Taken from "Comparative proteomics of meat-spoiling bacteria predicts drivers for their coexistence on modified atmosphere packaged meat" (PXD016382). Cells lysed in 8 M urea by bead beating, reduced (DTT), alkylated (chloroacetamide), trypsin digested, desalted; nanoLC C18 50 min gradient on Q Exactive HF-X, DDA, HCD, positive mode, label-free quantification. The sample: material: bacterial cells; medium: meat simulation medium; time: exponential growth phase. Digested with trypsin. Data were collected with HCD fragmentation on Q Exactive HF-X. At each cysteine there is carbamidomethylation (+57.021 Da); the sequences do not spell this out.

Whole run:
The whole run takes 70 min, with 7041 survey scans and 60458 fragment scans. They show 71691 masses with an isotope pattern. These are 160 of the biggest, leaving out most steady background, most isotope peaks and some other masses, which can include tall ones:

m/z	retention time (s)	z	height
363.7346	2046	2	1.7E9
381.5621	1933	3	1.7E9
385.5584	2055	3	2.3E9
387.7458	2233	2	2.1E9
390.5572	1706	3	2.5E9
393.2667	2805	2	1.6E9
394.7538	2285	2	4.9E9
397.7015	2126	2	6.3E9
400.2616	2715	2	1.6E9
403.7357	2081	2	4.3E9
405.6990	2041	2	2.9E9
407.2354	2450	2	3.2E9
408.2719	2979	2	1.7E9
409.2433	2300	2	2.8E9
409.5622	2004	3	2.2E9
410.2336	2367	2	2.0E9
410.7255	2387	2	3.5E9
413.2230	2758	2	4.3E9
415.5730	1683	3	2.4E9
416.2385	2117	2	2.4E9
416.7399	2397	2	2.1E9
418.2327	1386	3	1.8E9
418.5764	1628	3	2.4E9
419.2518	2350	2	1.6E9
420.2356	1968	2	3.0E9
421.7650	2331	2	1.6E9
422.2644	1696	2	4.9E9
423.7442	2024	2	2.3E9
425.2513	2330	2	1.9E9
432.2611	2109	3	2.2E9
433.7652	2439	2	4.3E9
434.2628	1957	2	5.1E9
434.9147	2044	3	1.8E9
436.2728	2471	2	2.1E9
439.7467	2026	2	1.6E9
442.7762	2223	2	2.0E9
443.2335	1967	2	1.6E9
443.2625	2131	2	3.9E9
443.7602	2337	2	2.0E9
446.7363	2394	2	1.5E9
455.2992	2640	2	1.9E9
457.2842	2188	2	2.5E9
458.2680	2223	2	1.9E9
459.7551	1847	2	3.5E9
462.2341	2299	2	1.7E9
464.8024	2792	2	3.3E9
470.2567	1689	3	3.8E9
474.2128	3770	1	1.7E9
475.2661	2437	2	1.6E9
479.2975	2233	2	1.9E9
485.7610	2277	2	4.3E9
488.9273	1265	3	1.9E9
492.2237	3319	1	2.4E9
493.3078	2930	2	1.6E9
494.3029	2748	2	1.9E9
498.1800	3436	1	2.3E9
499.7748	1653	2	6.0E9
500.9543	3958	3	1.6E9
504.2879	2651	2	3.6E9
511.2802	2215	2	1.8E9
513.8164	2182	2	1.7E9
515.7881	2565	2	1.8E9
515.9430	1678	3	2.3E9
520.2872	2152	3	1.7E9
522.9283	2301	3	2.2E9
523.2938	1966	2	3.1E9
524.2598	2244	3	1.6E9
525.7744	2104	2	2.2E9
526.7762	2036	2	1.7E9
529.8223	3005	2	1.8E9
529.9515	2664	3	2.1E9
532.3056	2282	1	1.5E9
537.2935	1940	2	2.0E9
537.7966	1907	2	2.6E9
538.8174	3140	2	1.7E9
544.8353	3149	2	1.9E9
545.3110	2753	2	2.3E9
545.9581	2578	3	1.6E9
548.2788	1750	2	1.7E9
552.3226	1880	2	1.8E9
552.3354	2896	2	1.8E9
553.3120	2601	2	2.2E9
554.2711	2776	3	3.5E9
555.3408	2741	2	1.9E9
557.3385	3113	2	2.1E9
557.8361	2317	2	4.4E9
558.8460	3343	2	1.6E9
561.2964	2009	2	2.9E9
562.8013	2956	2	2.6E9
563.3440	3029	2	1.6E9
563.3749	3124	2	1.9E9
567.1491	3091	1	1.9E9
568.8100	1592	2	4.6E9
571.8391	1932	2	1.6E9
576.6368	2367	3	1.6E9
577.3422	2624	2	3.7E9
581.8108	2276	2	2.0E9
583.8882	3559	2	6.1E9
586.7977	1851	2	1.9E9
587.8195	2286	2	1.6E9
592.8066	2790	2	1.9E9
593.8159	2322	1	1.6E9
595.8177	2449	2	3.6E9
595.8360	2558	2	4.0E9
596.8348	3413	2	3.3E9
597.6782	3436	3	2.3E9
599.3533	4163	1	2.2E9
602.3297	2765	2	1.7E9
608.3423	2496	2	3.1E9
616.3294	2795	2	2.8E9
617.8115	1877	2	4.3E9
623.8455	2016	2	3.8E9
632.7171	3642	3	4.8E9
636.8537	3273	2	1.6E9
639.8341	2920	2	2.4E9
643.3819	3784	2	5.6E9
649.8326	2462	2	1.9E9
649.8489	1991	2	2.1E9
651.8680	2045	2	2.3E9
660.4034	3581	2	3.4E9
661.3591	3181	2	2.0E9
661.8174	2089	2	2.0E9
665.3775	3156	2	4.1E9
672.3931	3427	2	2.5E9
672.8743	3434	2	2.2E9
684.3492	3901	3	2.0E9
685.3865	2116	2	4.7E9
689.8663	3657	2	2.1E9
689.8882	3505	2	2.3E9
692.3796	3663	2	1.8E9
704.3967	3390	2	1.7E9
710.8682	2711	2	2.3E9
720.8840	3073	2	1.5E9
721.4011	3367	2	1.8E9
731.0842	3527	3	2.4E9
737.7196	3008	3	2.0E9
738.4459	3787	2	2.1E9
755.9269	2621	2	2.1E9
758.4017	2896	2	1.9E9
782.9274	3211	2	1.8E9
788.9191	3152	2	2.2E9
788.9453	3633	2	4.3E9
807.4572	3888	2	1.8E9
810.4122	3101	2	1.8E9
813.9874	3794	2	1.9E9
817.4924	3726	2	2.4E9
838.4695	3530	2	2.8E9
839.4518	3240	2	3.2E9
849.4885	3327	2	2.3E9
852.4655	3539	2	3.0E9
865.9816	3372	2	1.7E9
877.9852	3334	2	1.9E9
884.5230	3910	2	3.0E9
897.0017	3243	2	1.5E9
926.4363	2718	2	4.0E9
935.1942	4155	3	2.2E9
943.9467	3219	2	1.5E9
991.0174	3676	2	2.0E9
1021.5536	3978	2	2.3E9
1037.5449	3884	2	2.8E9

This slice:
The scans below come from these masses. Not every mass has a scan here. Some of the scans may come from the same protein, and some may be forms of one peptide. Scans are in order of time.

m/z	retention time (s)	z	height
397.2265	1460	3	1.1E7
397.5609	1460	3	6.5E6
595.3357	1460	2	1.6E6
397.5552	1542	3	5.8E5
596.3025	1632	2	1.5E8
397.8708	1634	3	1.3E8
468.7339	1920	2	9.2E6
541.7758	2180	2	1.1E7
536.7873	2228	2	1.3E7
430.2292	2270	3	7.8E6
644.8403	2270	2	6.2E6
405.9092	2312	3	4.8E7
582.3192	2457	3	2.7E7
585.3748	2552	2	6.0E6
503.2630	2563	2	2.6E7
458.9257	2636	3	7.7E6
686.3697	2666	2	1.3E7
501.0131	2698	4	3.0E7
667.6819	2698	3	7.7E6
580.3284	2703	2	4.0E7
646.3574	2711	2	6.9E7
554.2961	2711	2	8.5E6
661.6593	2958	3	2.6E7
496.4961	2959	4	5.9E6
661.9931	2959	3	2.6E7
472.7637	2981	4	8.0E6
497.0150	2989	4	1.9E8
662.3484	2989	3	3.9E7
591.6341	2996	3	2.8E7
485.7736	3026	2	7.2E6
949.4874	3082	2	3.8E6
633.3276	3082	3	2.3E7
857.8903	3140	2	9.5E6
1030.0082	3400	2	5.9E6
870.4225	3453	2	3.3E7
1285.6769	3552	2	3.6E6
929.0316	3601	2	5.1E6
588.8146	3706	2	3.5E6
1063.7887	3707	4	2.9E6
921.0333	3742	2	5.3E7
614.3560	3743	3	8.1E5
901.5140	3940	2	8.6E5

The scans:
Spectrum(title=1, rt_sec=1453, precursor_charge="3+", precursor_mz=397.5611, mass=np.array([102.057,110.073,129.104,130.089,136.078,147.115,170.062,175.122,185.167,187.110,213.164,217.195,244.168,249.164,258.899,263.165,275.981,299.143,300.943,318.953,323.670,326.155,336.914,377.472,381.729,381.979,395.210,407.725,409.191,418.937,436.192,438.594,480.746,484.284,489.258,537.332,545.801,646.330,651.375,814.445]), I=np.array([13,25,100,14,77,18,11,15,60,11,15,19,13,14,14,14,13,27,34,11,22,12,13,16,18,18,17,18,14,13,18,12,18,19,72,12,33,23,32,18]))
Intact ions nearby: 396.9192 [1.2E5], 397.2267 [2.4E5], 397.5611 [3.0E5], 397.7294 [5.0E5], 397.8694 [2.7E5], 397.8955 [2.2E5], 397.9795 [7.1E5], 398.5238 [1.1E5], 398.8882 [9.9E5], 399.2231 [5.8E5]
Possible identities:
* VIYYNHRPK via the M+1 peak: 99%
Source protein: Hydroxyacid dehydrogenase (CNY62_12065, A0A1D2LVK5)
Peak annotations: 110.073 is imm(H) | 129.104 is y1-H2O | 130.089 is y1-NH3 | 136.078 is imm(Y) | 147.115 is y1 | 185.167 is a2 | 213.164 is b2 | 244.168 is y2 | 407.725 is y6(2+) | 480.746 is y7-NH3(2+) | 489.258 is y7(2+) | 537.332 is y4 | 545.801 is y8(2+) | 651.375 is y5 | 814.445 is y6

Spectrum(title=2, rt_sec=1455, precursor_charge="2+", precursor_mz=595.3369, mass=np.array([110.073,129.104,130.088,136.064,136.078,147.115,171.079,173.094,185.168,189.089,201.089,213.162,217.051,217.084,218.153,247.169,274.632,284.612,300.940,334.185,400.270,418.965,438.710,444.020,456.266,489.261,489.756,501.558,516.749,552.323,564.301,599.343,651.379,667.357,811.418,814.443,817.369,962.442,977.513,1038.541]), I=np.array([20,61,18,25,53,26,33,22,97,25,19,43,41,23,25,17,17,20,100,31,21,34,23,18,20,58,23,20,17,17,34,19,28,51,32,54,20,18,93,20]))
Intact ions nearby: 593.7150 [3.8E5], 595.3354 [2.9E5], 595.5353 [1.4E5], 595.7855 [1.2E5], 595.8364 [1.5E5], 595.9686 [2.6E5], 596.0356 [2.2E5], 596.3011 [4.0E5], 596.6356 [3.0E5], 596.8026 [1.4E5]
Possible identities:
* VIYYNHRPK: 99%
Source protein: Hydroxyacid dehydrogenase (CNY62_12065, A0A1D2LVK5)
Peak annotations: 110.073 is imm(H) | 129.104 is y1-H2O | 130.088 is y1-NH3 | 136.078 is imm(Y) | 147.115 is y1 | 185.168 is a2 | 213.162 is b2 | 400.270 is y3 | 489.261 is y7(2+) | 651.379 is y5 | 814.443 is y6 | 977.513 is y7

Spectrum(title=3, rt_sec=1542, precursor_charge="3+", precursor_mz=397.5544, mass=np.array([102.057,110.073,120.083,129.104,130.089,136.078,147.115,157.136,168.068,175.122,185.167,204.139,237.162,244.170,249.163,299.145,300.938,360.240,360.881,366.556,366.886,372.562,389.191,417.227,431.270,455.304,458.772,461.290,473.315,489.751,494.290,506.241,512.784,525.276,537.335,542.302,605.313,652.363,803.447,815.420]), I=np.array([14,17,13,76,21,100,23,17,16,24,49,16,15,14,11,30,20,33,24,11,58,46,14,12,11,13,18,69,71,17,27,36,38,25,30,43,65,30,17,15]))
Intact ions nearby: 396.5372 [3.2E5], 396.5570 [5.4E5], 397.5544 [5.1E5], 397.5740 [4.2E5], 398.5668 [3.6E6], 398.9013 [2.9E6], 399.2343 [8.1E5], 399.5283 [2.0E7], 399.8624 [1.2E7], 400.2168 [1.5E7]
Against scan 2, the neutral mass is about 0.98 Da heavier. Recurring here: scan 2's y1. Shifted by that mass, divided by the ion's charge: scan 2's y5 to 652.363, y7(2+) to 489.751.
Possible identities:
* VIYYN[Deamidated]HRPK: 95%
Source protein: Hydroxyacid dehydrogenase (CNY62_12065, A0A1D2LVK5)
Peak annotations: 110.073 is imm(H) | 129.104 is y1-H2O | 130.089 is y1-NH3 | 136.078 is imm(Y) | 147.115 is y1 | 185.167 is a2 | 244.170 is y2 | 489.751 is y7(2+) | 537.335 is y4 | 652.363 is y5

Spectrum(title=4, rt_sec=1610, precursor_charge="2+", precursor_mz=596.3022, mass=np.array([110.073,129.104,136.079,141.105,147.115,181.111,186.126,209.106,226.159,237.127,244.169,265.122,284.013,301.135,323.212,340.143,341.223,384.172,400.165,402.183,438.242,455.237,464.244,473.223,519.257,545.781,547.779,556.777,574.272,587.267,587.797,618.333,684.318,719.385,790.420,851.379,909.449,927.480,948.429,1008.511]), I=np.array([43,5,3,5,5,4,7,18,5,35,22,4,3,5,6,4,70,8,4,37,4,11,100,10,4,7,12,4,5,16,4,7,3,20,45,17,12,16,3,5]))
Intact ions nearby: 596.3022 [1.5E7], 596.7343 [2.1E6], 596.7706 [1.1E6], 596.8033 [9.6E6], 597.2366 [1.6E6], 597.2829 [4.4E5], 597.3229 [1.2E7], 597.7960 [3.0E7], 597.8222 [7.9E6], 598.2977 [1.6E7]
Possible identities:
* TYHATYNPPK: 99%
Source protein: Adenylate kinase (adk, A0A1D2KD15)
Peak annotations: 110.073 is imm(H) | 129.104 is y1-H2O | 136.079 is imm(Y) | 147.115 is y1 | 181.111 is internal-HA-CO | 209.106 is internal-HA | 226.159 is y2-H2O | 237.127 is a2 | 244.169 is y2 | 265.122 is b2 | 301.135 is internal-YH | 323.212 is y3-H2O | 341.223 is y3 | 384.172 is b3-H2O | 402.183 is b3 | 438.242 is y4-NH3 | 455.237 is y8-H2O(2+) | 464.244 is y8(2+) | 473.223 is b4 | 545.781 is y9(2+) | 574.272 is b5 | 618.333 is y5 | 719.385 is y6 | 790.420 is y7 | 851.379 is b7 | 927.480 is y8 | 948.429 is b8

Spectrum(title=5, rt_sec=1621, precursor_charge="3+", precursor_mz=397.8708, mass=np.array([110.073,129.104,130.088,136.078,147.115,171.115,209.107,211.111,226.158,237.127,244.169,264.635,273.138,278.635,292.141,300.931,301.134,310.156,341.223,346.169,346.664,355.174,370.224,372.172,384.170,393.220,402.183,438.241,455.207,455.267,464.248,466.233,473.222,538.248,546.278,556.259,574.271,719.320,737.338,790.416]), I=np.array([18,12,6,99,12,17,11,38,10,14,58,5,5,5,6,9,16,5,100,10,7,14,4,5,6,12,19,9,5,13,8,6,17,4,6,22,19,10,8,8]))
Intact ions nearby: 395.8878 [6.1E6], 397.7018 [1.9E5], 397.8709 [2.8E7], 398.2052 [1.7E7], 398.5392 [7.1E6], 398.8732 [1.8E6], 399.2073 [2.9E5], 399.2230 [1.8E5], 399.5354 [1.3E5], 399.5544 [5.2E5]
The same neutral mass as scan 4, in a different charge state and at about the same time. The peaks in common include that scan's b3, b4, b5, y1, y2, y3, y7 and y8(2+).
Possible identities:
* TYHATYNPPK: 99%
Source protein: Adenylate kinase (adk, A0A1D2KD15)
Peak annotations: 110.073 is imm(H) | 129.104 is y1-H2O | 130.088 is y1-NH3 | 136.078 is imm(Y) | 147.115 is y1 | 171.115 is y3(2+) | 209.107 is internal-HA | 226.158 is y2-H2O | 237.127 is a2 | 244.169 is y2 | 273.138 is internal-YH-CO | 278.635 is b5-H2O(2+) | 301.134 is internal-YH | 310.156 is internal-HAT | 341.223 is y3 | 372.172 is internal-YHA | 384.170 is b3-H2O | 402.183 is b3 | 438.241 is y4-NH3 | 455.207 is b4-H2O | 455.267 is y4 | 464.248 is y8(2+) | 473.222 is b4 | 546.278 is a5 | 556.259 is b5-H2O | 574.271 is b5 | 719.320 is b6-H2O | 737.338 is b6 | 790.416 is y7

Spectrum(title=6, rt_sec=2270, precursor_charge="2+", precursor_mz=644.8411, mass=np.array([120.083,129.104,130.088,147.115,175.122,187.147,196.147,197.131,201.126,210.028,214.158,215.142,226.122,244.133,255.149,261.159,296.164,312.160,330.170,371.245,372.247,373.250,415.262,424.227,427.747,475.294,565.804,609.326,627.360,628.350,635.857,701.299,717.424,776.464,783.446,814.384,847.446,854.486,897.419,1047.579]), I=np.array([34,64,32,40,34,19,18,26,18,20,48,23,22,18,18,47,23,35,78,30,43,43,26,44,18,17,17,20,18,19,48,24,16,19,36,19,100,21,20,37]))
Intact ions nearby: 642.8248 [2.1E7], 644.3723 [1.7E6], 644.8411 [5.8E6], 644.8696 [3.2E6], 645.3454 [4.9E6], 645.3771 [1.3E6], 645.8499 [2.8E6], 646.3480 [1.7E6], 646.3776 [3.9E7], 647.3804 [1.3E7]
Possible identities:
* ASFEHEITINK: 99%
Source protein: Ribosomal-protein-alanine N-acetyltransferase (rimI, A0A1D2JQZ4)
Peak annotations: 120.083 is imm(F) | 129.104 is y1-H2O | 130.088 is y1-NH3 | 147.115 is y1 | 244.133 is y2-NH3 | 261.159 is y2 | 427.747 is y7(2+) | 475.294 is y4 | 565.804 is y9(2+) | 609.326 is y10(2+) | 701.299 is b6 | 717.424 is y6 | 814.384 is b7 | 854.486 is y7 | 897.419 is b8-H2O

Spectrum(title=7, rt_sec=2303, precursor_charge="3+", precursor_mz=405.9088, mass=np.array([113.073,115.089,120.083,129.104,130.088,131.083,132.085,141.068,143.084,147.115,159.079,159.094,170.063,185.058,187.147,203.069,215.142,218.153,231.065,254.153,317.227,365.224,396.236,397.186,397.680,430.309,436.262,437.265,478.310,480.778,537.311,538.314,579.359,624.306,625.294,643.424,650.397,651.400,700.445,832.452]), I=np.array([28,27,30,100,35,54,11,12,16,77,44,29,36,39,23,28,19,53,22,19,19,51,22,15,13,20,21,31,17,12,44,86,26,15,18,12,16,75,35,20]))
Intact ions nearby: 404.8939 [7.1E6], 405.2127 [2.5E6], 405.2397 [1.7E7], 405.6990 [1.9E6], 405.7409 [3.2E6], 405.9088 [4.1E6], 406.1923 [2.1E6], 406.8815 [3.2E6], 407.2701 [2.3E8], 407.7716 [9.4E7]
Possible identities:
* AAIKN[Deamidated]GTELGLK: 85%
Source protein: Adenylate kinase (adk, A0A1D2KD15)
Peak annotations: 115.089 is a2 | 129.104 is y1-H2O | 130.088 is y1-NH3 | 143.084 is b2 | 147.115 is y1 | 430.309 is y4 | 480.778 is y9(2+) | 832.452 is y8

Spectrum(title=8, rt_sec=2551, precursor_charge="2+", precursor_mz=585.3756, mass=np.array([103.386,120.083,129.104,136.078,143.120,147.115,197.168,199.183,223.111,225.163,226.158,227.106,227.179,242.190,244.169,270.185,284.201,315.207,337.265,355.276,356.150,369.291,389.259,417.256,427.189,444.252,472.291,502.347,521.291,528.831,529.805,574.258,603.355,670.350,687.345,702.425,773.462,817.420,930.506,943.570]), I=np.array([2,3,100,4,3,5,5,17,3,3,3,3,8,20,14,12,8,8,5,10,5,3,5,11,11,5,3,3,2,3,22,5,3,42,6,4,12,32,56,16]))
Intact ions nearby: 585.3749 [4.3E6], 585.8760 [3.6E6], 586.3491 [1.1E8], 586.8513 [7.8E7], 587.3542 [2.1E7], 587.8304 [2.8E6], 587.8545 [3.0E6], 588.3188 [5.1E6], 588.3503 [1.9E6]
Possible identities:
* LLGIAVDNVKK: 99%
Source protein: Hydroxyacid dehydrogenase (CNY62_12065, A0A1D2LVK5)
Peak annotations: 129.104 is y1-H2O | 147.115 is y1 | 199.183 is a2 | 227.179 is b2 | 284.201 is b3 | 472.291 is y9(2+) | 528.831 is y10(2+) | 603.355 is y5 | 702.425 is y6 | 773.462 is y7 | 943.570 is y9

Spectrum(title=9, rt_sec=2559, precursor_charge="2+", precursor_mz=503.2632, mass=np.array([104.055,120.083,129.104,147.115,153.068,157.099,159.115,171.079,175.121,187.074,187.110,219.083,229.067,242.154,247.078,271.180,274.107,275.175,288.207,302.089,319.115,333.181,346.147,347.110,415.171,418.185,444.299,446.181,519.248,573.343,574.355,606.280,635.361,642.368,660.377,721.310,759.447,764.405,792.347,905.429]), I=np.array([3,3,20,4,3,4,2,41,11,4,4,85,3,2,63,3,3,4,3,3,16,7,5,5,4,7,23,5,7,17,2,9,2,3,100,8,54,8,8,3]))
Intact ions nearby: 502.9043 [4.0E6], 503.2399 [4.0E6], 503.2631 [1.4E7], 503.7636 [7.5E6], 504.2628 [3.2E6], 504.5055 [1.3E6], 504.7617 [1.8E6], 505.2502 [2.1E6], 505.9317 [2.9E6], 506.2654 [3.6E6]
Possible identities:
* DMVSEGVLR: 99%
Source protein: Putative transcriptional regulator (MarR family) (BTBSAS_280001, A0A1D2LNV3)
Peak annotations: 104.055 is imm(M) | 129.104 is internal-GV-CO | 157.099 is internal-GV | 159.115 is internal-VS-CO | 175.121 is y1 | 187.074 is internal-EG | 187.110 is internal-VS | 219.083 is a2 | 229.067 is b2-H2O | 247.078 is b2 | 271.180 is y2-NH3 | 274.107 is internal-SEG | 288.207 is y2 | 346.147 is b3 | 415.171 is b4-H2O | 444.299 is y4 | 573.343 is y5 | 642.368 is y6-H2O | 660.377 is y6 | 759.447 is y7

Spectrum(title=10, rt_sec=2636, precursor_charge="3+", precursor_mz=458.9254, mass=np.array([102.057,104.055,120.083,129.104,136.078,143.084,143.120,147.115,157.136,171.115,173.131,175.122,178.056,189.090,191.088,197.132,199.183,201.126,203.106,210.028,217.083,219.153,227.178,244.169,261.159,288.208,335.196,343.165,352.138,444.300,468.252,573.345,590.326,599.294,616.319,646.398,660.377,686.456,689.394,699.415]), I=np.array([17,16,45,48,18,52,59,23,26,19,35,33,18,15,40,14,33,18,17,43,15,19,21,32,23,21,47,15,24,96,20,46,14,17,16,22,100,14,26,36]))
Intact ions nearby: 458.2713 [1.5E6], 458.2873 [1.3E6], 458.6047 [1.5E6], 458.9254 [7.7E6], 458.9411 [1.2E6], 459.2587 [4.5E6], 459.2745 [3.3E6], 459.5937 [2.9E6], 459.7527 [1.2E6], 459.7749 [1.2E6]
Against scan 9, this peptide measures about 369.24 Da heavier. Shared peaks include scan 9's y1, y2, y4, y5 and y6. Moved by the same mass: scan 9's b2 to 616.319 (b5 here).
Possible identities:
* QLKDMVSEGVLR: 99%
Source protein: Putative transcriptional regulator (MarR family) (BTBSAS_280001, A0A1D2LNV3)
Peak annotations: 102.057 is imm(E) | 104.055 is imm(M) | 175.122 is y1 | 288.208 is y2 | 444.300 is y4 | 468.252 is b4-NH3 | 573.345 is y5 | 599.294 is b5-NH3 | 616.319 is b5 | 660.377 is y6

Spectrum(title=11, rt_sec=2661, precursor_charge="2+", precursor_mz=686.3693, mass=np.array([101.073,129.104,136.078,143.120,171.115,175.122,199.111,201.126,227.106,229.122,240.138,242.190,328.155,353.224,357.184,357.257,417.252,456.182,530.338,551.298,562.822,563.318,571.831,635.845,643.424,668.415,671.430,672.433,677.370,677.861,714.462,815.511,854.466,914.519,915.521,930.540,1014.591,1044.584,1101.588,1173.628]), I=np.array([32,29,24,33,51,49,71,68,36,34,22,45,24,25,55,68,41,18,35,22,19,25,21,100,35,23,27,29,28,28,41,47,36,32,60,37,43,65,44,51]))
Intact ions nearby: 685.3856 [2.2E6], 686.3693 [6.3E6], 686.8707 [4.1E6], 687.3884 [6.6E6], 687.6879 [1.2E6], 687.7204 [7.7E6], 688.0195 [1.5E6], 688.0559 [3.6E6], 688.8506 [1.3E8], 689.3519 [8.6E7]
Possible identities:
* TPENDTALIIER: 99%
Source protein: Hydroxyacid dehydrogenase (CNY62_12065, A0A1D2LVK5)
Peak annotations: 171.115 is a2 | 175.122 is y1 | 199.111 is b2 | 227.106 is internal-PE | 328.155 is b3 | 417.252 is y3 | 456.182 is internal-PEND | 530.338 is y4 | 635.845 is y11(2+) | 643.424 is y5 | 677.370 is precursor-H2O(2+) | 677.861 is precursor-NH3(2+) | 714.462 is y6 | 815.511 is y7 | 930.540 is y8 | 1044.584 is y9 | 1173.628 is y10

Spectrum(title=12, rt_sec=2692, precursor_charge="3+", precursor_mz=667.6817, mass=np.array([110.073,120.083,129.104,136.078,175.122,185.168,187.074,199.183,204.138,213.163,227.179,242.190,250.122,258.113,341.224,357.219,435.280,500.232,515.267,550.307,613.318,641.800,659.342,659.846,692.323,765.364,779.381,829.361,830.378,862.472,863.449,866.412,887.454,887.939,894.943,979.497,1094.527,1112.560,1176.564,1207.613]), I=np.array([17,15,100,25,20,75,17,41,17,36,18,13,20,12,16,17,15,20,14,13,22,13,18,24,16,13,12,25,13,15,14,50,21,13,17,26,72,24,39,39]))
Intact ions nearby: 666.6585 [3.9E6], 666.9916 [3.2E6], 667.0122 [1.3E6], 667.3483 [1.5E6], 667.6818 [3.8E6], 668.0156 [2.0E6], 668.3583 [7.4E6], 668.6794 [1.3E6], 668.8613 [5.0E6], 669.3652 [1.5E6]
Possible identities:
* IVAQYHIPHISTGDM[Oxidation]FR: 90%
Source protein: Adenylate kinase (adk, A0A1D2KD15)
Peak annotations: 110.073 is imm(H) | 120.083 is imm(F) | 136.078 is imm(Y) | 175.122 is y1 | 185.168 is a2 | 213.163 is b2 | 500.232 is internal-AQYH | 765.364 is y7-CH4SO | 829.361 is y7 | 894.943 is y15(2+) | 1112.560 is y10-CH4SO | 1176.564 is y10
Probably mixed in: KLDISNDDFIR, 2+, precursor 668.36. Ions: 242.190 is b2 | 357.219 is b3 | 435.280 is y3 | 550.307 is y4 | 779.381 is y6 | 866.412 is y7 | 979.497 is y8 | 1094.527 is y9 | 1207.613 is y10

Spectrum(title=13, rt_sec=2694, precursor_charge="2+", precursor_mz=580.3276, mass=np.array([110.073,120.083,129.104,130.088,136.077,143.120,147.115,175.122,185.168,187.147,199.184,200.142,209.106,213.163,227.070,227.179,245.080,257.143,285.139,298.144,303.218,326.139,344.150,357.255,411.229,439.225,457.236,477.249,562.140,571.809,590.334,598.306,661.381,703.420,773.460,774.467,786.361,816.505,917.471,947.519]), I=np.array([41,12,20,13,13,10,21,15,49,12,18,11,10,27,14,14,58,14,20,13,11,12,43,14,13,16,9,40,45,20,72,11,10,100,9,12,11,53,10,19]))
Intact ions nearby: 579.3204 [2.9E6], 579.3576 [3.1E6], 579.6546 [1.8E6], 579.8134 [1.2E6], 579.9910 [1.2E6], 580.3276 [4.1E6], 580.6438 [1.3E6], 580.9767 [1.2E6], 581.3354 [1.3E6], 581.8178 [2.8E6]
Possible identities:
* EDVILINTSR: 99%
Source protein: Hydroxyacid dehydrogenase (CNY62_12065, A0A1D2LVK5)
Peak annotations: 175.122 is y1 | 185.168 is internal-VI-CO | 199.184 is internal-IL-CO | 213.163 is internal-VI | 227.070 is b2-H2O | 227.179 is internal-IL | 245.080 is b2 | 326.139 is b3-H2O | 344.150 is b3 | 439.225 is b4-H2O | 457.236 is b4 | 477.249 is y4 | 571.809 is precursor-NH3(2+) | 590.334 is y5 | 703.420 is y6 | 816.505 is y7

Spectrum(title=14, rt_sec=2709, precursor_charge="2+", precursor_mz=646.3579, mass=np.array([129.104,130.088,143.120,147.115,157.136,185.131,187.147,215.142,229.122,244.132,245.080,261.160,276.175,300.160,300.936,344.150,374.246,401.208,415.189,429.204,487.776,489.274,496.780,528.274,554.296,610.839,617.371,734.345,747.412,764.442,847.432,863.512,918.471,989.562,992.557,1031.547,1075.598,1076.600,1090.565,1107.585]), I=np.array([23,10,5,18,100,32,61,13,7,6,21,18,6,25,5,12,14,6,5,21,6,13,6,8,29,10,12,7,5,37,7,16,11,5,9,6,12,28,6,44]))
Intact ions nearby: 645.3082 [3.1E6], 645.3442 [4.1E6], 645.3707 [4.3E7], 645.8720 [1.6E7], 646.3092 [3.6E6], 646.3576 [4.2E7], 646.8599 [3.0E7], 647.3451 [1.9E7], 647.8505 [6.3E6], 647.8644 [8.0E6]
Possible identities:
* AIDEVFKDINK: 99%
Source protein: Adenylate kinase (adk, A0A1D2KD15)
Peak annotations: 129.104 is y1-H2O | 130.088 is y1-NH3 | 147.115 is y1 | 157.136 is a2 | 185.131 is b2 | 229.122 is internal-ID | 244.132 is y2-NH3 | 245.080 is internal-DE | 261.160 is y2 | 276.175 is internal-FK | 300.160 is b3 | 344.150 is internal-DEV | 374.246 is y3 | 401.208 is a4 | 429.204 is b4 | 487.776 is y8-H2O(2+) | 489.274 is y4 | 496.780 is y8(2+) | 528.274 is b5 | 554.296 is y9(2+) | 610.839 is y10(2+) | 617.371 is y5 | 747.412 is y6-NH3 | 764.442 is y6 | 863.512 is y7 | 918.471 is b8 | 992.557 is y8 | 1031.547 is b9 | 1090.565 is y9-NH3 | 1107.585 is y9

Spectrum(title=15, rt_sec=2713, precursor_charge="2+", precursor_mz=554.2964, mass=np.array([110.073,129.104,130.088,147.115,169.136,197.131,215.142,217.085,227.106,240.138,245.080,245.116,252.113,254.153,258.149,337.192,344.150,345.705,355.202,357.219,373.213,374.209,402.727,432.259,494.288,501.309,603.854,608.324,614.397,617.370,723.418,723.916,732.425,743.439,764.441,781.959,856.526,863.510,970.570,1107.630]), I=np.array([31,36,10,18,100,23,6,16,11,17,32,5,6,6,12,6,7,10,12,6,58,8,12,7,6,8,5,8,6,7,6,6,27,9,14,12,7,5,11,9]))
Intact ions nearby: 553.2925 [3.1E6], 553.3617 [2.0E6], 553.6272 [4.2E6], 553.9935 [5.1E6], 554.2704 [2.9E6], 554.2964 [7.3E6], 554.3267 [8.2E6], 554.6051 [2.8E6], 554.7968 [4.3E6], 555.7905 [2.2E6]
Compared with scan 14, the neutral mass is about 184.12 Da lighter. The two peak together, so the shorter may have broken off the longer in the ion source. Recurring here: scan 14's y1, y5, y6 and y7. Shifted by that mass: scan 14's b4 to 245.080 (b2 here), b5 to 344.150 (b3 here).
Possible identities:
* DEVFKDINK: 99%
Source protein: Adenylate kinase (adk, A0A1D2KD15)
Peak annotations: 129.104 is y1-H2O | 130.088 is y1-NH3 | 147.115 is y1 | 217.085 is a2 | 245.080 is b2 | 344.150 is b3 | 357.219 is y3-NH3 | 374.209 is y6-NH3(2+) | 432.259 is y7(2+) | 617.370 is y5 | 764.441 is y6 | 863.510 is y7

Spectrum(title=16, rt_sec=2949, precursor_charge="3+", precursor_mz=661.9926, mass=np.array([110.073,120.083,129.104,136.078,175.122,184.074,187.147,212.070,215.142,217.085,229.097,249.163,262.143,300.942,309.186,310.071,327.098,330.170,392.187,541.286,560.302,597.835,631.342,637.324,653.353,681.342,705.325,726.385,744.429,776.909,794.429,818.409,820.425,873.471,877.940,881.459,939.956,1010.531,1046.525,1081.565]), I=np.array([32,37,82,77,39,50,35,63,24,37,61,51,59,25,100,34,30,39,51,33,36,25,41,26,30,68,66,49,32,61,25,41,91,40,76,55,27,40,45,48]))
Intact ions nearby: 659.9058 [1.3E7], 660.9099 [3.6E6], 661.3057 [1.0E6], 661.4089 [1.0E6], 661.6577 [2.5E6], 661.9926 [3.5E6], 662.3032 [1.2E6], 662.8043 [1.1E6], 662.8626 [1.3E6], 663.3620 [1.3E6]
Possible identities:
* NNDSTEQIAHELAHTFR via the M+1 peak: 99%
Source protein: Putative transcriptional regulator (MarR family) (BTBSAS_280001, A0A1D2LNV3)
Peak annotations: 110.073 is imm(H) | 120.083 is imm(F) | 175.122 is y1 | 212.070 is b2-NH3 | 229.097 is b2 | 327.098 is b3-NH3 | 541.286 is y9(2+) | 560.302 is y4 | 597.835 is y10(2+) | 631.342 is y5 | 653.353 is y11-NH3(2+) | 726.385 is y12(2+) | 744.429 is y6 | 776.909 is y13(2+) | 820.425 is y14(2+) | 873.471 is y7 | 877.940 is y15(2+) | 1010.531 is y8 | 1081.565 is y9

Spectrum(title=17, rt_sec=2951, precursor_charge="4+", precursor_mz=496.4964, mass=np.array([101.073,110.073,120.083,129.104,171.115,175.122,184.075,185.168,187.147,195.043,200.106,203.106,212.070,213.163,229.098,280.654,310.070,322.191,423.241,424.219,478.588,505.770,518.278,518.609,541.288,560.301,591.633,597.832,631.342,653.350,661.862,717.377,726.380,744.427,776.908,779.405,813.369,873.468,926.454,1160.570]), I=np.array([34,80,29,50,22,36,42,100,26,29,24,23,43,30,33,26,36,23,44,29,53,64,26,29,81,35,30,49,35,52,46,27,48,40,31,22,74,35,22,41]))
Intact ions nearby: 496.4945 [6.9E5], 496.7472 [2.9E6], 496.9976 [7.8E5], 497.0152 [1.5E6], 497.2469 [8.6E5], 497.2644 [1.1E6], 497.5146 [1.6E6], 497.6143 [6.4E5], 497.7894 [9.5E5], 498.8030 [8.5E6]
Possible identities:
* NNDSTEQIAHELAHTFR: 99%
Source protein: Putative transcriptional regulator (MarR family) (BTBSAS_280001, A0A1D2LNV3)
Peak annotations: 101.073 is imm(Q) | 110.073 is imm(H) | 120.083 is imm(F) | 175.122 is y1 | 212.070 is b2-NH3 | 229.098 is b2 | 280.654 is y4(2+) | 322.191 is y2 | 423.241 is y3 | 505.770 is y8(2+) | 518.278 is y13(3+) | 518.609 is y13(3+) M+1 | 541.288 is y9(2+) | 560.301 is y4 | 597.832 is y10(2+) | 631.342 is y5 | 653.350 is y11-NH3(2+) | 661.862 is y11(2+) | 717.377 is y12-H2O(2+) | 726.380 is y12(2+) | 744.427 is y6 | 776.908 is y13(2+) | 873.468 is y7 | 926.454 is y16-NH3(2+)

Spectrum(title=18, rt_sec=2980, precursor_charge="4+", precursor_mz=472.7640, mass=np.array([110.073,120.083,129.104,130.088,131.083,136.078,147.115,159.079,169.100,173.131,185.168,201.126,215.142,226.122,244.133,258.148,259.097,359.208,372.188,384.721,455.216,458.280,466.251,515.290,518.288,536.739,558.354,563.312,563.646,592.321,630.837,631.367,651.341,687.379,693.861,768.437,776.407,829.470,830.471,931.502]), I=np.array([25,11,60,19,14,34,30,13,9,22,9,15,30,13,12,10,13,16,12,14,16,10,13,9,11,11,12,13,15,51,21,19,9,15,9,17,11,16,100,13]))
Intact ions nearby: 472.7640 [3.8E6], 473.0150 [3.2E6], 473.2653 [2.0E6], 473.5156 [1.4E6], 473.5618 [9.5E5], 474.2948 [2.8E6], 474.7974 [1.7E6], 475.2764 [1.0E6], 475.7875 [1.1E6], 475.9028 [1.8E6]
Possible identities:
* LSADKISEIYHIELEK: 99%
Source protein: Putative transcriptional regulator (MarR family) (BTBSAS_280001, A0A1D2LNV3)
Peak annotations: 110.073 is imm(H) | 129.104 is y1-H2O | 130.088 is y1-NH3 | 131.083 is internal-SA-CO | 136.078 is imm(Y) | 147.115 is y1 | 159.079 is internal-SA | 173.131 is a2 | 201.126 is b2 | 244.133 is internal-DK | 258.148 is b5(2+) | 384.721 is y6(2+) | 466.251 is y7(2+) | 515.290 is b5 | 518.288 is y4 | 563.312 is y14(3+) | 563.646 is y14(3+) M+1 | 592.321 is y15(3+) | 630.837 is y10(2+) | 687.379 is y11(2+) | 768.437 is y6 | 931.502 is y7

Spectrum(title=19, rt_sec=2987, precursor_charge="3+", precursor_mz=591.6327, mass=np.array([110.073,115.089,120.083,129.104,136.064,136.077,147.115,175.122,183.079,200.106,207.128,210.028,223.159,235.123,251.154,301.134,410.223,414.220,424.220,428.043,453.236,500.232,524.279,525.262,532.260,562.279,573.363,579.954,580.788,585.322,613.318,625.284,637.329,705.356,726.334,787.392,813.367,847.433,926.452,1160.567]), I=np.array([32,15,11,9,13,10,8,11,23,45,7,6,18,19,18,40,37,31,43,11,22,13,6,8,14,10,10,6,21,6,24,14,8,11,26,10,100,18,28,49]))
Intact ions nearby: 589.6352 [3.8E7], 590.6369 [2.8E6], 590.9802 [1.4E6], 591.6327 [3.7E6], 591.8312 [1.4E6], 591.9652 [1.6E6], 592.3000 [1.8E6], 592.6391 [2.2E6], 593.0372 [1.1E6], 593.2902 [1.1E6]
Possible identities:
* AQYHIPHISTGDMFR: 99%
Source protein: Adenylate kinase (adk, A0A1D2KD15)
Peak annotations: 110.073 is imm(H) | 120.083 is imm(F) | 136.077 is imm(Y) | 175.122 is y1 | 183.079 is b2-NH3 | 200.106 is b2 | 207.128 is internal-PH-CO | 223.159 is internal-HI-CO | 235.123 is internal-PH | 251.154 is internal-HI | 301.134 is internal-YH | 414.220 is internal-YHI | 424.220 is b7(2+) | 453.236 is y3 | 500.232 is b4 | 524.279 is b9(2+) | 525.262 is y13(3+) | 532.260 is y9(2+) | 580.788 is y10(2+) | 585.322 is a5 | 613.318 is b5 | 625.284 is y5 | 637.329 is y11(2+) | 726.334 is y6 | 787.392 is y13(2+) | 813.367 is y7 | 847.433 is b7 | 926.452 is y8 | 1160.567 is y10

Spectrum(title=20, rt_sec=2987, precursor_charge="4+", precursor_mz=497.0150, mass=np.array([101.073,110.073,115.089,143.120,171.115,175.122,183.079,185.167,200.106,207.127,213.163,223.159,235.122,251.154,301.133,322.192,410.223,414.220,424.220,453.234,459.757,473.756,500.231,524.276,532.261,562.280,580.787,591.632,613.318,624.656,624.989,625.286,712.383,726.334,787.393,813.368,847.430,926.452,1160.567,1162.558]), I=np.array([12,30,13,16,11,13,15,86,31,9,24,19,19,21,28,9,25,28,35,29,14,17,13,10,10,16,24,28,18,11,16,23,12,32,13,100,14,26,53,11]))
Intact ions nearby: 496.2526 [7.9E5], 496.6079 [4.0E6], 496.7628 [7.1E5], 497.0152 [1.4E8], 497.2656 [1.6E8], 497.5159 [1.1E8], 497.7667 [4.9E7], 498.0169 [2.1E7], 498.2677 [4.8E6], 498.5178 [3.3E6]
Compared with scan 12, the neutral mass is about 15.99 Da lighter. Shared peaks include scan 12's b2 and y1. Moved by the same mass: that scan's y7 to 813.368, y10 to 1160.567.
Possible identities:
* IVAQYHIPHISTGDMFR: 99%
Source protein: Adenylate kinase (adk, A0A1D2KD15)
Peak annotations: 101.073 is imm(Q) | 110.073 is imm(H) | 143.120 is internal-VA-CO | 171.115 is internal-VA | 175.122 is y1 | 185.167 is a2 | 200.106 is internal-AQ | 207.127 is internal-PH-CO | 213.163 is b2 | 223.159 is internal-HI-CO | 235.122 is internal-PH | 251.154 is internal-HI | 301.133 is internal-YH | 322.192 is y2 | 414.220 is internal-YHI | 453.234 is y3 | 500.231 is internal-AQYH | 532.261 is y9(2+) | 580.787 is y10(2+) | 591.632 is y15(3+) | 624.656 is y16(3+) | 624.989 is y16(3+) M+1 | 625.286 is y5 | 712.383 is b6 | 726.334 is y6 | 787.393 is y13(2+) | 813.368 is y7 | 926.452 is y8 | 1160.567 is y10

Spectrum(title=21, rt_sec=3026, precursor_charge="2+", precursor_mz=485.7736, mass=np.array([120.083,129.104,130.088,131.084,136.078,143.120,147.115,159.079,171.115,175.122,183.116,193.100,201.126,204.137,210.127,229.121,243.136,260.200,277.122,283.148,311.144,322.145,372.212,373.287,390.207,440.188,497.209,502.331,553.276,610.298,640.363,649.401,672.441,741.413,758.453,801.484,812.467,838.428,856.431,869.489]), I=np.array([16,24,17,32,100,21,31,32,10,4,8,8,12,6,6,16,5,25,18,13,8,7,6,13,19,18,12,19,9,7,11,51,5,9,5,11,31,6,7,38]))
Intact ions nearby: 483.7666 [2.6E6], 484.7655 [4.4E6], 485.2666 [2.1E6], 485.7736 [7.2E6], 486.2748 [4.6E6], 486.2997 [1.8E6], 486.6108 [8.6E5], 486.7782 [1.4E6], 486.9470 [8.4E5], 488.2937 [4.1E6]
Possible identities:
* TGYFEIIK: 99%
Source protein: L-lactate permease (lctP, A0A2X0QCT8)
Peak annotations: 120.083 is imm(F) | 129.104 is y1-H2O | 130.088 is y1-NH3 | 131.084 is a2 | 136.078 is imm(Y) | 147.115 is y1 | 159.079 is b2 | 243.136 is internal-EI | 260.200 is y2 | 277.122 is internal-FE | 283.148 is internal-YF-CO | 311.144 is internal-YF | 322.145 is b3 | 373.287 is y3 | 390.207 is internal-FEI | 440.188 is internal-YFE | 497.209 is internal-GYFE | 502.331 is y4 | 553.276 is internal-YFEI | 649.401 is y5 | 812.467 is y6 | 869.489 is y7

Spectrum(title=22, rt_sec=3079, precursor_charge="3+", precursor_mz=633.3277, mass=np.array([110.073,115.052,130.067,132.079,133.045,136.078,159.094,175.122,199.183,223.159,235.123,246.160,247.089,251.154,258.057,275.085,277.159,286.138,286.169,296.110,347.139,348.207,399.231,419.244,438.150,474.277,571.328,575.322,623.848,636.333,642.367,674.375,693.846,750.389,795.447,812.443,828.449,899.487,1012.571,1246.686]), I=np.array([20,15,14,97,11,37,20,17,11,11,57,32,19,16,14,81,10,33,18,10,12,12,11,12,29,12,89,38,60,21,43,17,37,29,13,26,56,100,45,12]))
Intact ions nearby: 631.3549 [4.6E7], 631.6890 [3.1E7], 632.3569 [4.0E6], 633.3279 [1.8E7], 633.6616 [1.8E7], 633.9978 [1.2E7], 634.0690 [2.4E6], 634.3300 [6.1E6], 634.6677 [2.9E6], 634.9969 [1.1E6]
Possible identities:
* NCYLTPHIAWAPVEAR: 99%
Source protein: Hydroxyacid dehydrogenase (CNY62_12065, A0A1D2LVK5)
Peak annotations: 110.073 is imm(H) | 133.045 is imm(C(cam)) | 136.078 is imm(Y) | 159.094 is imm(W) | 175.122 is y1 | 223.159 is internal-HI-CO | 235.123 is internal-PH | 246.160 is y2 | 247.089 is a2 | 251.154 is internal-HI | 258.057 is b2-NH3 | 275.085 is b2 | 277.159 is y5-H2O(2+) | 286.169 is y5(2+) | 348.207 is internal-PHI | 419.244 is internal-PHIA | 438.150 is b3 | 474.277 is y4 | 571.328 is y5 | 575.322 is y10(2+) | 623.848 is y11(2+) | 642.367 is y6 | 674.375 is y12(2+) | 812.443 is y14(2+) | 828.449 is y7 | 899.487 is y8 | 1012.571 is y9 | 1246.686 is y11

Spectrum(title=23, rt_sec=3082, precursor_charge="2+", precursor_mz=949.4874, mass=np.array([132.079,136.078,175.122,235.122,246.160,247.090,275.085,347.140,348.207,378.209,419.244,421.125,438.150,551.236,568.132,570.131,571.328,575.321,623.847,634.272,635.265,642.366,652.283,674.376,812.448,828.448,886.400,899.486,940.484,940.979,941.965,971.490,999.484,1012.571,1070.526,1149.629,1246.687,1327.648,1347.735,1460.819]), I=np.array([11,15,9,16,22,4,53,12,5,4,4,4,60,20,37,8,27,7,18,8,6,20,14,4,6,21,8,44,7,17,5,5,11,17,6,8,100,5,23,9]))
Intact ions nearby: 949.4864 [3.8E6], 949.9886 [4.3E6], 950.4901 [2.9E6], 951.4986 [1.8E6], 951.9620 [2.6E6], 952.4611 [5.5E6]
The same neutral mass as scan 22, at another charge and at about the same time. Shared peaks include that scan's y7, y8, y9, y10(2+), y11, y11(2+), y12(2+) and y14(2+).
Possible identities:
* NCYLTPHIAWAPVEAR: 99%
Source protein: Hydroxyacid dehydrogenase (CNY62_12065, A0A1D2LVK5)
Peak annotations: 136.078 is imm(Y) | 175.122 is y1 | 235.122 is internal-PH | 246.160 is y2 | 247.090 is a2 | 275.085 is b2 | 348.207 is internal-PHI | 378.209 is internal-YLT | 419.244 is internal-PHIA | 421.125 is b3-NH3 | 438.150 is b3 | 551.236 is b4 | 571.328 is y5 | 575.321 is y10(2+) | 623.847 is y11(2+) | 634.272 is b5-H2O | 642.366 is y6 | 652.283 is b5 | 674.376 is y12(2+) | 812.448 is y14(2+) | 828.448 is y7 | 886.400 is b7 | 899.486 is y8 | 940.484 is precursor-H2O(2+) | 940.979 is precursor-NH3(2+) | 971.490 is a8 | 999.484 is b8 | 1012.571 is y9 | 1070.526 is b9 | 1149.629 is y10 | 1246.687 is y11 | 1327.648 is b11 | 1347.735 is y12 | 1460.819 is y13

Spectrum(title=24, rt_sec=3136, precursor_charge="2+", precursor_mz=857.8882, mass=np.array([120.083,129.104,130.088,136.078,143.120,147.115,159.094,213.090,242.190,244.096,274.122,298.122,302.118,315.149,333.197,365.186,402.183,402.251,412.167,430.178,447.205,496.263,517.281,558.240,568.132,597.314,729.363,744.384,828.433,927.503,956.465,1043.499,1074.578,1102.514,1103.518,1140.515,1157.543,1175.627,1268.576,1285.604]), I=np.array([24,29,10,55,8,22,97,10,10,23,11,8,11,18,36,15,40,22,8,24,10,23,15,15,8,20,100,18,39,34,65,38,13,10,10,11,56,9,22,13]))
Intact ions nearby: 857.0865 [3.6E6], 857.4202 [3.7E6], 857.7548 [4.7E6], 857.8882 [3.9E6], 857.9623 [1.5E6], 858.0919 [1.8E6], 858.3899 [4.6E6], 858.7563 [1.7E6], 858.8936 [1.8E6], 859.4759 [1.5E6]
Possible identities:
* AGDWQNSPDFTYWK: 99%
Source protein: Hydroxyacid dehydrogenase (CNY62_12065, A0A1D2LVK5)
Peak annotations: 120.083 is imm(F) | 129.104 is y1-H2O | 130.088 is y1-NH3 | 136.078 is imm(Y) | 147.115 is y1 | 159.094 is imm(W) | 213.090 is internal-PD | 244.096 is b3 | 274.122 is internal-DW-CO | 302.118 is internal-DW | 315.149 is internal-WQ | 333.197 is y2 | 402.183 is a4 | 412.167 is b4-H2O | 430.178 is b4 | 496.263 is y3 | 558.240 is b5 | 597.314 is y4 | 744.384 is y5 | 956.465 is y7 | 1043.499 is y8 | 1140.515 is y9-NH3 | 1157.543 is y9 | 1268.576 is y10-NH3 | 1285.604 is y10

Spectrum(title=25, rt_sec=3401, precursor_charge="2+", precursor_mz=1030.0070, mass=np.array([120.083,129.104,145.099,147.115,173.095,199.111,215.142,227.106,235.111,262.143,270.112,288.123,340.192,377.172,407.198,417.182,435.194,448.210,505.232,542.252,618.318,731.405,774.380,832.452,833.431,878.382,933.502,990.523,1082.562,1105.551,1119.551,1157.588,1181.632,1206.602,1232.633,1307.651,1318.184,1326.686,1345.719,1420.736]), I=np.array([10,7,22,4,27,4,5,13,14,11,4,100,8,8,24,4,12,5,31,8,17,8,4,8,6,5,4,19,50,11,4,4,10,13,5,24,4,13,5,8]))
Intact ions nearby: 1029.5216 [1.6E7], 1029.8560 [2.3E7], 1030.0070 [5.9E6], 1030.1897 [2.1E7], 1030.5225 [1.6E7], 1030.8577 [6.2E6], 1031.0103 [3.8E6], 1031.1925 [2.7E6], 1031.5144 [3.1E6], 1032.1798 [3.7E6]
Possible identities:
* AFMDEGNLVPDEVTN[Ammonia-loss]GIVR: 35%
Source protein: Adenylate kinase (adk, A0A1D2KD15), if the peptide is right
Peak annotations: 120.083 is imm(F) | 878.382 is b8 | 1082.562 is y10 | 1181.632 is y11

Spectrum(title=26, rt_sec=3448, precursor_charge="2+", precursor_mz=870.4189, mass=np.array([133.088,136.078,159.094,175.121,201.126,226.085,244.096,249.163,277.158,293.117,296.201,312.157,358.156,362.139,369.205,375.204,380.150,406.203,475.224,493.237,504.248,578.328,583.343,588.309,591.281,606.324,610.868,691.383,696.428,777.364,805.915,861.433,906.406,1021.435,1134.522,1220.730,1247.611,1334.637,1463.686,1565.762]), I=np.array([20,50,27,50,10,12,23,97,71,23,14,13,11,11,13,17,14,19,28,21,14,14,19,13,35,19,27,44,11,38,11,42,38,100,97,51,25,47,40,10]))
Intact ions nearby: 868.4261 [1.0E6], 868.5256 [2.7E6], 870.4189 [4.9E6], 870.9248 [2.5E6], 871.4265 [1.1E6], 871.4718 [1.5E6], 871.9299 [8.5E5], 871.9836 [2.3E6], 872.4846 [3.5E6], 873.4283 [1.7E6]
Possible identities:
* IYESLLDEWSEAER: 99%
Source protein: Putative transcriptional regulator (MarR family) (BTBSAS_280001, A0A1D2LNV3)
Peak annotations: 136.078 is imm(Y) | 159.094 is imm(W) | 175.121 is y1 | 201.126 is internal-SL | 249.163 is a2 | 277.158 is b2 | 293.117 is internal-YE | 362.139 is internal-YES-H2O | 375.204 is y3 | 380.150 is internal-YES | 406.203 is b3 | 475.224 is b4-H2O | 493.237 is b4 | 504.248 is y4 | 578.328 is a5 | 588.309 is b5-H2O | 591.281 is y5 | 606.324 is b5 | 777.364 is y6 | 906.406 is y7 | 1021.435 is y8 | 1134.522 is y9 | 1247.611 is y10 | 1334.637 is y11 | 1463.686 is y12

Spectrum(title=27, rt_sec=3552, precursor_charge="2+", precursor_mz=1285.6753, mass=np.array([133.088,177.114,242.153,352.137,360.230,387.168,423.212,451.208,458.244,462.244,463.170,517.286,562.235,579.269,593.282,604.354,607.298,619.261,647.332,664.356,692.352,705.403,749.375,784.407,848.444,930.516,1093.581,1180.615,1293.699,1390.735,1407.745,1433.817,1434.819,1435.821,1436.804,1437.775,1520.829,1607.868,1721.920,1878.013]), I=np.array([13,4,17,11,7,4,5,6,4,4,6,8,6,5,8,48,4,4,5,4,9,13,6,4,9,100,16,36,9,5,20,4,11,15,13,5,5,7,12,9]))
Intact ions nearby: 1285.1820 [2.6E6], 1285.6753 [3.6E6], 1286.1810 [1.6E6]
Possible identities: no confident match

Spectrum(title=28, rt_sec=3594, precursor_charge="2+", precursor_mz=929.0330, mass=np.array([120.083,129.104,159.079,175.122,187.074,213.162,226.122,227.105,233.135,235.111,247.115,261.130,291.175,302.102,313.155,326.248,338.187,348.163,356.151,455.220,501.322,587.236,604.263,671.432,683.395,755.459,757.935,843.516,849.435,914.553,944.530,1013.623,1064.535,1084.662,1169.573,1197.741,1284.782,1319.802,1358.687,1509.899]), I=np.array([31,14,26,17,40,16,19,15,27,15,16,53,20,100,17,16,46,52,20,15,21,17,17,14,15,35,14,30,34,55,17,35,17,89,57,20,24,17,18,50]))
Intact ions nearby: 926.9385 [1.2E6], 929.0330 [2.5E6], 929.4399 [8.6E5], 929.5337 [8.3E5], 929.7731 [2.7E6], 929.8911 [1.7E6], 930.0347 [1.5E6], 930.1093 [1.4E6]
Possible identities:
* M[Oxidation]ISPQSIAVATAAVGLVGR: 99%
Source protein: L-lactate permease (lctP, A0A2X0QCT8)
Peak annotations: 175.122 is y1 | 213.162 is internal-LV | 226.122 is internal-PQ | 233.135 is a2 | 261.130 is b2 | 313.155 is internal-SPQ | 348.163 is b3 | 501.322 is y5 | 671.432 is y7 | 843.516 is y9 | 914.553 is y10 | 1013.623 is y11 | 1084.662 is y12 | 1197.741 is y13 | 1284.782 is y14 | 1509.899 is y16

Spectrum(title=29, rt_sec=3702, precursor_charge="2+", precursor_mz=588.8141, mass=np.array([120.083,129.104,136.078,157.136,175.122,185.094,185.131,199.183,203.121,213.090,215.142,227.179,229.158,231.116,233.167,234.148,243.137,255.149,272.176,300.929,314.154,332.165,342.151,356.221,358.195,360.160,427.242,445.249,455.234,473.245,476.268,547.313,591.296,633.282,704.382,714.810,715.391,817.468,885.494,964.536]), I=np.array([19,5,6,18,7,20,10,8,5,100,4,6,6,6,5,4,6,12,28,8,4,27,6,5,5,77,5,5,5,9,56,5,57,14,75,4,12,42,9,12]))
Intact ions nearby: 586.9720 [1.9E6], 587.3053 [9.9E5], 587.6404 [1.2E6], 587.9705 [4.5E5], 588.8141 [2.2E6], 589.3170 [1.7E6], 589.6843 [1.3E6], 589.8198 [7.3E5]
Possible identities:
* [Delta:H(2)C(2)]-EGFLLDGFPR: 85%
Source protein: Adenylate kinase (adk, A0A1D2KD15)
Peak annotations: 120.083 is imm(F) | 175.122 is y1 | 185.094 is a2 | 199.183 is internal-LL-CO | 213.090 is b2 | 227.179 is internal-LL | 255.149 is y2-NH3 | 272.176 is y2 | 332.165 is a3 | 342.151 is b3-H2O | 360.160 is b3 | 445.249 is a4 | 455.234 is b4-H2O | 473.245 is b4 | 476.268 is y4 | 591.296 is y5 | 704.382 is y6 | 817.468 is y7 | 964.536 is y8

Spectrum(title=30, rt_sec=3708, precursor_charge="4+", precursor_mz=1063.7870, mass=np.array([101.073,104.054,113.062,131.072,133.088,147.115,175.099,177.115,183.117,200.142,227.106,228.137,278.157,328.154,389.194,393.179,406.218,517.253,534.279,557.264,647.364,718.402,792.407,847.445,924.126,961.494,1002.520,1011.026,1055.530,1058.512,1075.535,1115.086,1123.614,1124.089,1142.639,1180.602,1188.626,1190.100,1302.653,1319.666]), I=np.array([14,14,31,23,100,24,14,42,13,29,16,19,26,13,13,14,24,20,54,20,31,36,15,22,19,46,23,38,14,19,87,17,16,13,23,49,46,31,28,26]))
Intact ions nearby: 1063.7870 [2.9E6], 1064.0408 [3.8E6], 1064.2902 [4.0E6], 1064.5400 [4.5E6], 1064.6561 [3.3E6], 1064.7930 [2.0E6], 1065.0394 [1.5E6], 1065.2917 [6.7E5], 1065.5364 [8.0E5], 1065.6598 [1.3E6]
Possible identities:
* QVTLSDVYHEADIISLHVPQMPETTQMINNEAIQQMK: 90%
Source protein: Hydroxyacid dehydrogenase (CNY62_12065, A0A1D2LVK5)
Peak annotations: 101.073 is a1 | 104.054 is imm(M) | 147.115 is y1 | 200.142 is a2 | 227.106 is internal-PE | 228.137 is b2 | 278.157 is y2 | 328.154 is internal-PET | 389.194 is y3-NH3 | 406.218 is y3 | 517.253 is y4-NH3 | 534.279 is y4 | 557.264 is internal-PETTQ | 647.364 is y5 | 718.402 is y6 | 847.445 is y7 | 961.494 is y8 | 1002.520 is b18-NH3(2+) | 1011.026 is b18(2+) | 1058.512 is y9-NH3 | 1075.535 is y9 | 1115.086 is b20-NH3(2+) | 1180.602 is b21-NH3(2+) | 1188.626 is y10 | 1319.666 is y11

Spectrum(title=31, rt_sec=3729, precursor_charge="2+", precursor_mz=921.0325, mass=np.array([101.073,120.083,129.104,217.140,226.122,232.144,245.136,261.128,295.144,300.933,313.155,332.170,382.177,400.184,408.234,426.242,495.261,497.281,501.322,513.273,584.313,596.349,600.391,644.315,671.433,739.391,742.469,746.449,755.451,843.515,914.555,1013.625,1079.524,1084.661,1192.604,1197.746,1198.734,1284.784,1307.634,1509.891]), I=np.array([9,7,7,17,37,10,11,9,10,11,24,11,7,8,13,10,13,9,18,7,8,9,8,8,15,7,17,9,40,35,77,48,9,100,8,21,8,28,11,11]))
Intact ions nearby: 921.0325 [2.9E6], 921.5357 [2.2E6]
Against scan 28, the neutral mass is about 16.00 Da lighter. Recurring here: scan 28's y7, y9, y10, y11, y12, y13, y14 and y16. Moved by the same mass: scan 28's b2 to 245.136, b3 to 332.170.
Possible identities:
* MISPQSIAVATAAVGLVGR: 99%
Source protein: L-lactate permease (lctP, A0A2X0QCT8)
Peak annotations: 101.073 is imm(Q) | 217.140 is a2 | 226.122 is internal-PQ | 232.144 is y2 | 245.136 is b2 | 295.144 is internal-SPQ-H2O | 313.155 is internal-SPQ | 332.170 is b3 | 426.242 is internal-ISPQ | 497.281 is internal-PQSIA | 501.322 is y5 | 596.349 is internal-PQSIAV | 600.391 is y6 | 644.315 is b6 | 671.433 is y7 | 739.391 is b7-H2O | 742.469 is y8 | 746.449 is y16-H2O(2+) | 755.451 is y16(2+) | 843.515 is y9 | 914.555 is y10 | 1013.625 is y11 | 1084.661 is y12 | 1197.746 is y13 | 1284.784 is y14 | 1509.891 is y16

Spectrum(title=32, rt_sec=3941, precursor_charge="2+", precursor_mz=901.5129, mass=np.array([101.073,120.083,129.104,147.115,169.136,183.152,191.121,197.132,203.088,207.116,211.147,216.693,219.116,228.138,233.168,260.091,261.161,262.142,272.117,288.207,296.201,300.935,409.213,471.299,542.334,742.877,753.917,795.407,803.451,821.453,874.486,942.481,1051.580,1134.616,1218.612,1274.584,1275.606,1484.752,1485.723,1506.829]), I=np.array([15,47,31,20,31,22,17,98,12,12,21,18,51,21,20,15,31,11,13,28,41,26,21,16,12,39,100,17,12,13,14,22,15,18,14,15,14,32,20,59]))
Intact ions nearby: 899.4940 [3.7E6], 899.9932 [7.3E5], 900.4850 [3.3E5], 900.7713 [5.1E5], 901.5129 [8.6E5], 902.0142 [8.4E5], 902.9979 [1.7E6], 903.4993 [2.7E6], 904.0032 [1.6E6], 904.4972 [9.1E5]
Possible identities:
* VPVPTGSLTELVTVFDK: 40%
Peak annotations: 120.083 is imm(F) | 129.104 is y1-H2O | 147.115 is y1 | 169.136 is a2 | 197.132 is b2 | 262.142 is y2 | 296.201 is b3 | 409.213 is y3 | 753.917 is y14(2+) | 803.451 is y15(2+) | 1051.580 is y9 | 1506.829 is y14

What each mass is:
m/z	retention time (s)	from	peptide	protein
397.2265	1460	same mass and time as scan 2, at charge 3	VIYYNHRPK	Hydroxyacid dehydrogenase (A0A1D2LVK5)
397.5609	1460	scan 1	VIYYNHRPK via the M+1 peak	Hydroxyacid dehydrogenase (A0A1D2LVK5)
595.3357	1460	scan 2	VIYYNHRPK	Hydroxyacid dehydrogenase (A0A1D2LVK5)
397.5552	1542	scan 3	VIYYN[Deamidated]HRPK	Hydroxyacid dehydrogenase (A0A1D2LVK5)
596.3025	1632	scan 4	TYHATYNPPK	adk
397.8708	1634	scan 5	TYHATYNPPK	adk
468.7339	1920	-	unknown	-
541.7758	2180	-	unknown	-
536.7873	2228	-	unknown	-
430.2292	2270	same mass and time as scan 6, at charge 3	ASFEHEITINK	rimI
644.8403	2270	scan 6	ASFEHEITINK	rimI
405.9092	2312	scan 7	AAIKN[Deamidated]GTELGLK	adk
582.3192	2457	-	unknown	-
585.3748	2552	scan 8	LLGIAVDNVKK	Hydroxyacid dehydrogenase (A0A1D2LVK5)
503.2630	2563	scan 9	DMVSEGVLR	Putative transcriptional regulator (MarR family) (A0A1D2LNV3)
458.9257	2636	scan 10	QLKDMVSEGVLR	Putative transcriptional regulator (MarR family) (A0A1D2LNV3)
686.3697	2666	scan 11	TPENDTALIIER	Hydroxyacid dehydrogenase (A0A1D2LVK5)
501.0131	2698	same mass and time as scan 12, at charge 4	IVAQYHIPHISTGDM[Oxidation]FR	adk
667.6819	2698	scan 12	IVAQYHIPHISTGDM[Oxidation]FR	adk
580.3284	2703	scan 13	EDVILINTSR	Hydroxyacid dehydrogenase (A0A1D2LVK5)
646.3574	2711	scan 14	AIDEVFKDINK	adk
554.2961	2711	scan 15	DEVFKDINK	adk
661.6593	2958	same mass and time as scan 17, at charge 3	NNDSTEQIAHELAHTFR	Putative transcriptional regulator (MarR family) (A0A1D2LNV3)
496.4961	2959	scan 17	NNDSTEQIAHELAHTFR	Putative transcriptional regulator (MarR family) (A0A1D2LNV3)
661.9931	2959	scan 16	NNDSTEQIAHELAHTFR via the M+1 peak	Putative transcriptional regulator (MarR family) (A0A1D2LNV3)
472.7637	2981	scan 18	LSADKISEIYHIELEK	Putative transcriptional regulator (MarR family) (A0A1D2LNV3)
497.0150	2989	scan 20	IVAQYHIPHISTGDMFR	adk
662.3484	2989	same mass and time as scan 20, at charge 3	IVAQYHIPHISTGDMFR	adk
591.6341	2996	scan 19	AQYHIPHISTGDMFR	adk
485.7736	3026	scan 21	TGYFEIIK	lctP
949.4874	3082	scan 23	NCYLTPHIAWAPVEAR	Hydroxyacid dehydrogenase (A0A1D2LVK5)
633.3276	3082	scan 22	NCYLTPHIAWAPVEAR	Hydroxyacid dehydrogenase (A0A1D2LVK5)
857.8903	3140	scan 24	AGDWQNSPDFTYWK	Hydroxyacid dehydrogenase (A0A1D2LVK5)
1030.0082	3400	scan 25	AFMDEGNLVPDEVTN[Ammonia-loss]GIVR (only a guess)	adk, if the peptide is right
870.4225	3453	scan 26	IYESLLDEWSEAER	Putative transcriptional regulator (MarR family) (A0A1D2LNV3)
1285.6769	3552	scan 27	unknown	-
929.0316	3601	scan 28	M[Oxidation]ISPQSIAVATAAVGLVGR	lctP
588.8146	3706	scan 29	[Delta:H(2)C(2)]-EGFLLDGFPR	adk
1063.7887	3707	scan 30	QVTLSDVYHEADIISLHVPQMPETTQMINNEAIQQMK	Hydroxyacid dehydrogenase (A0A1D2LVK5)
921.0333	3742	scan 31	MISPQSIAVATAAVGLVGR	lctP
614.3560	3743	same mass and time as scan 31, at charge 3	MISPQSIAVATAAVGLVGR	lctP
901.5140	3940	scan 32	VPVPTGSLTELVTVFDK (only a guess)	-

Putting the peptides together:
- Scans 1, 2, 3, 8, 11, 13, 22, 23, 24 and 30: 7 peptides of Hydroxyacid dehydrogenase (CNY62_12065, A0A1D2LVK5). These scans cover residues 33-44, 129-142, 176-184, 193-239, 281-296 and 299-309 of its 321 residues.
- Scans 4, 5, 7, 12, 14, 15, 19, 20 and 29: 7 peptides of Adenylate kinase (adk, A0A1D2KD15). These scans cover residues 20-48, 79-88, 136-145 and 200-210 of its 214 residues. Scan 25 may belong here too.
- Scans 9, 10, 16, 17, 18 and 26: 5 peptides of Putative transcriptional regulator (MarR family) (BTBSAS_280001, A0A1D2LNV3). These scans cover residues 6-22, 54-69, 73-84 and 117-130 of its 154 residues.
- Scans 21, 28 and 31: 2 peptides of L-lactate permease (lctP, A0A2X0QCT8). These scans cover residues 97-104 and 496-514 of its 545 residues.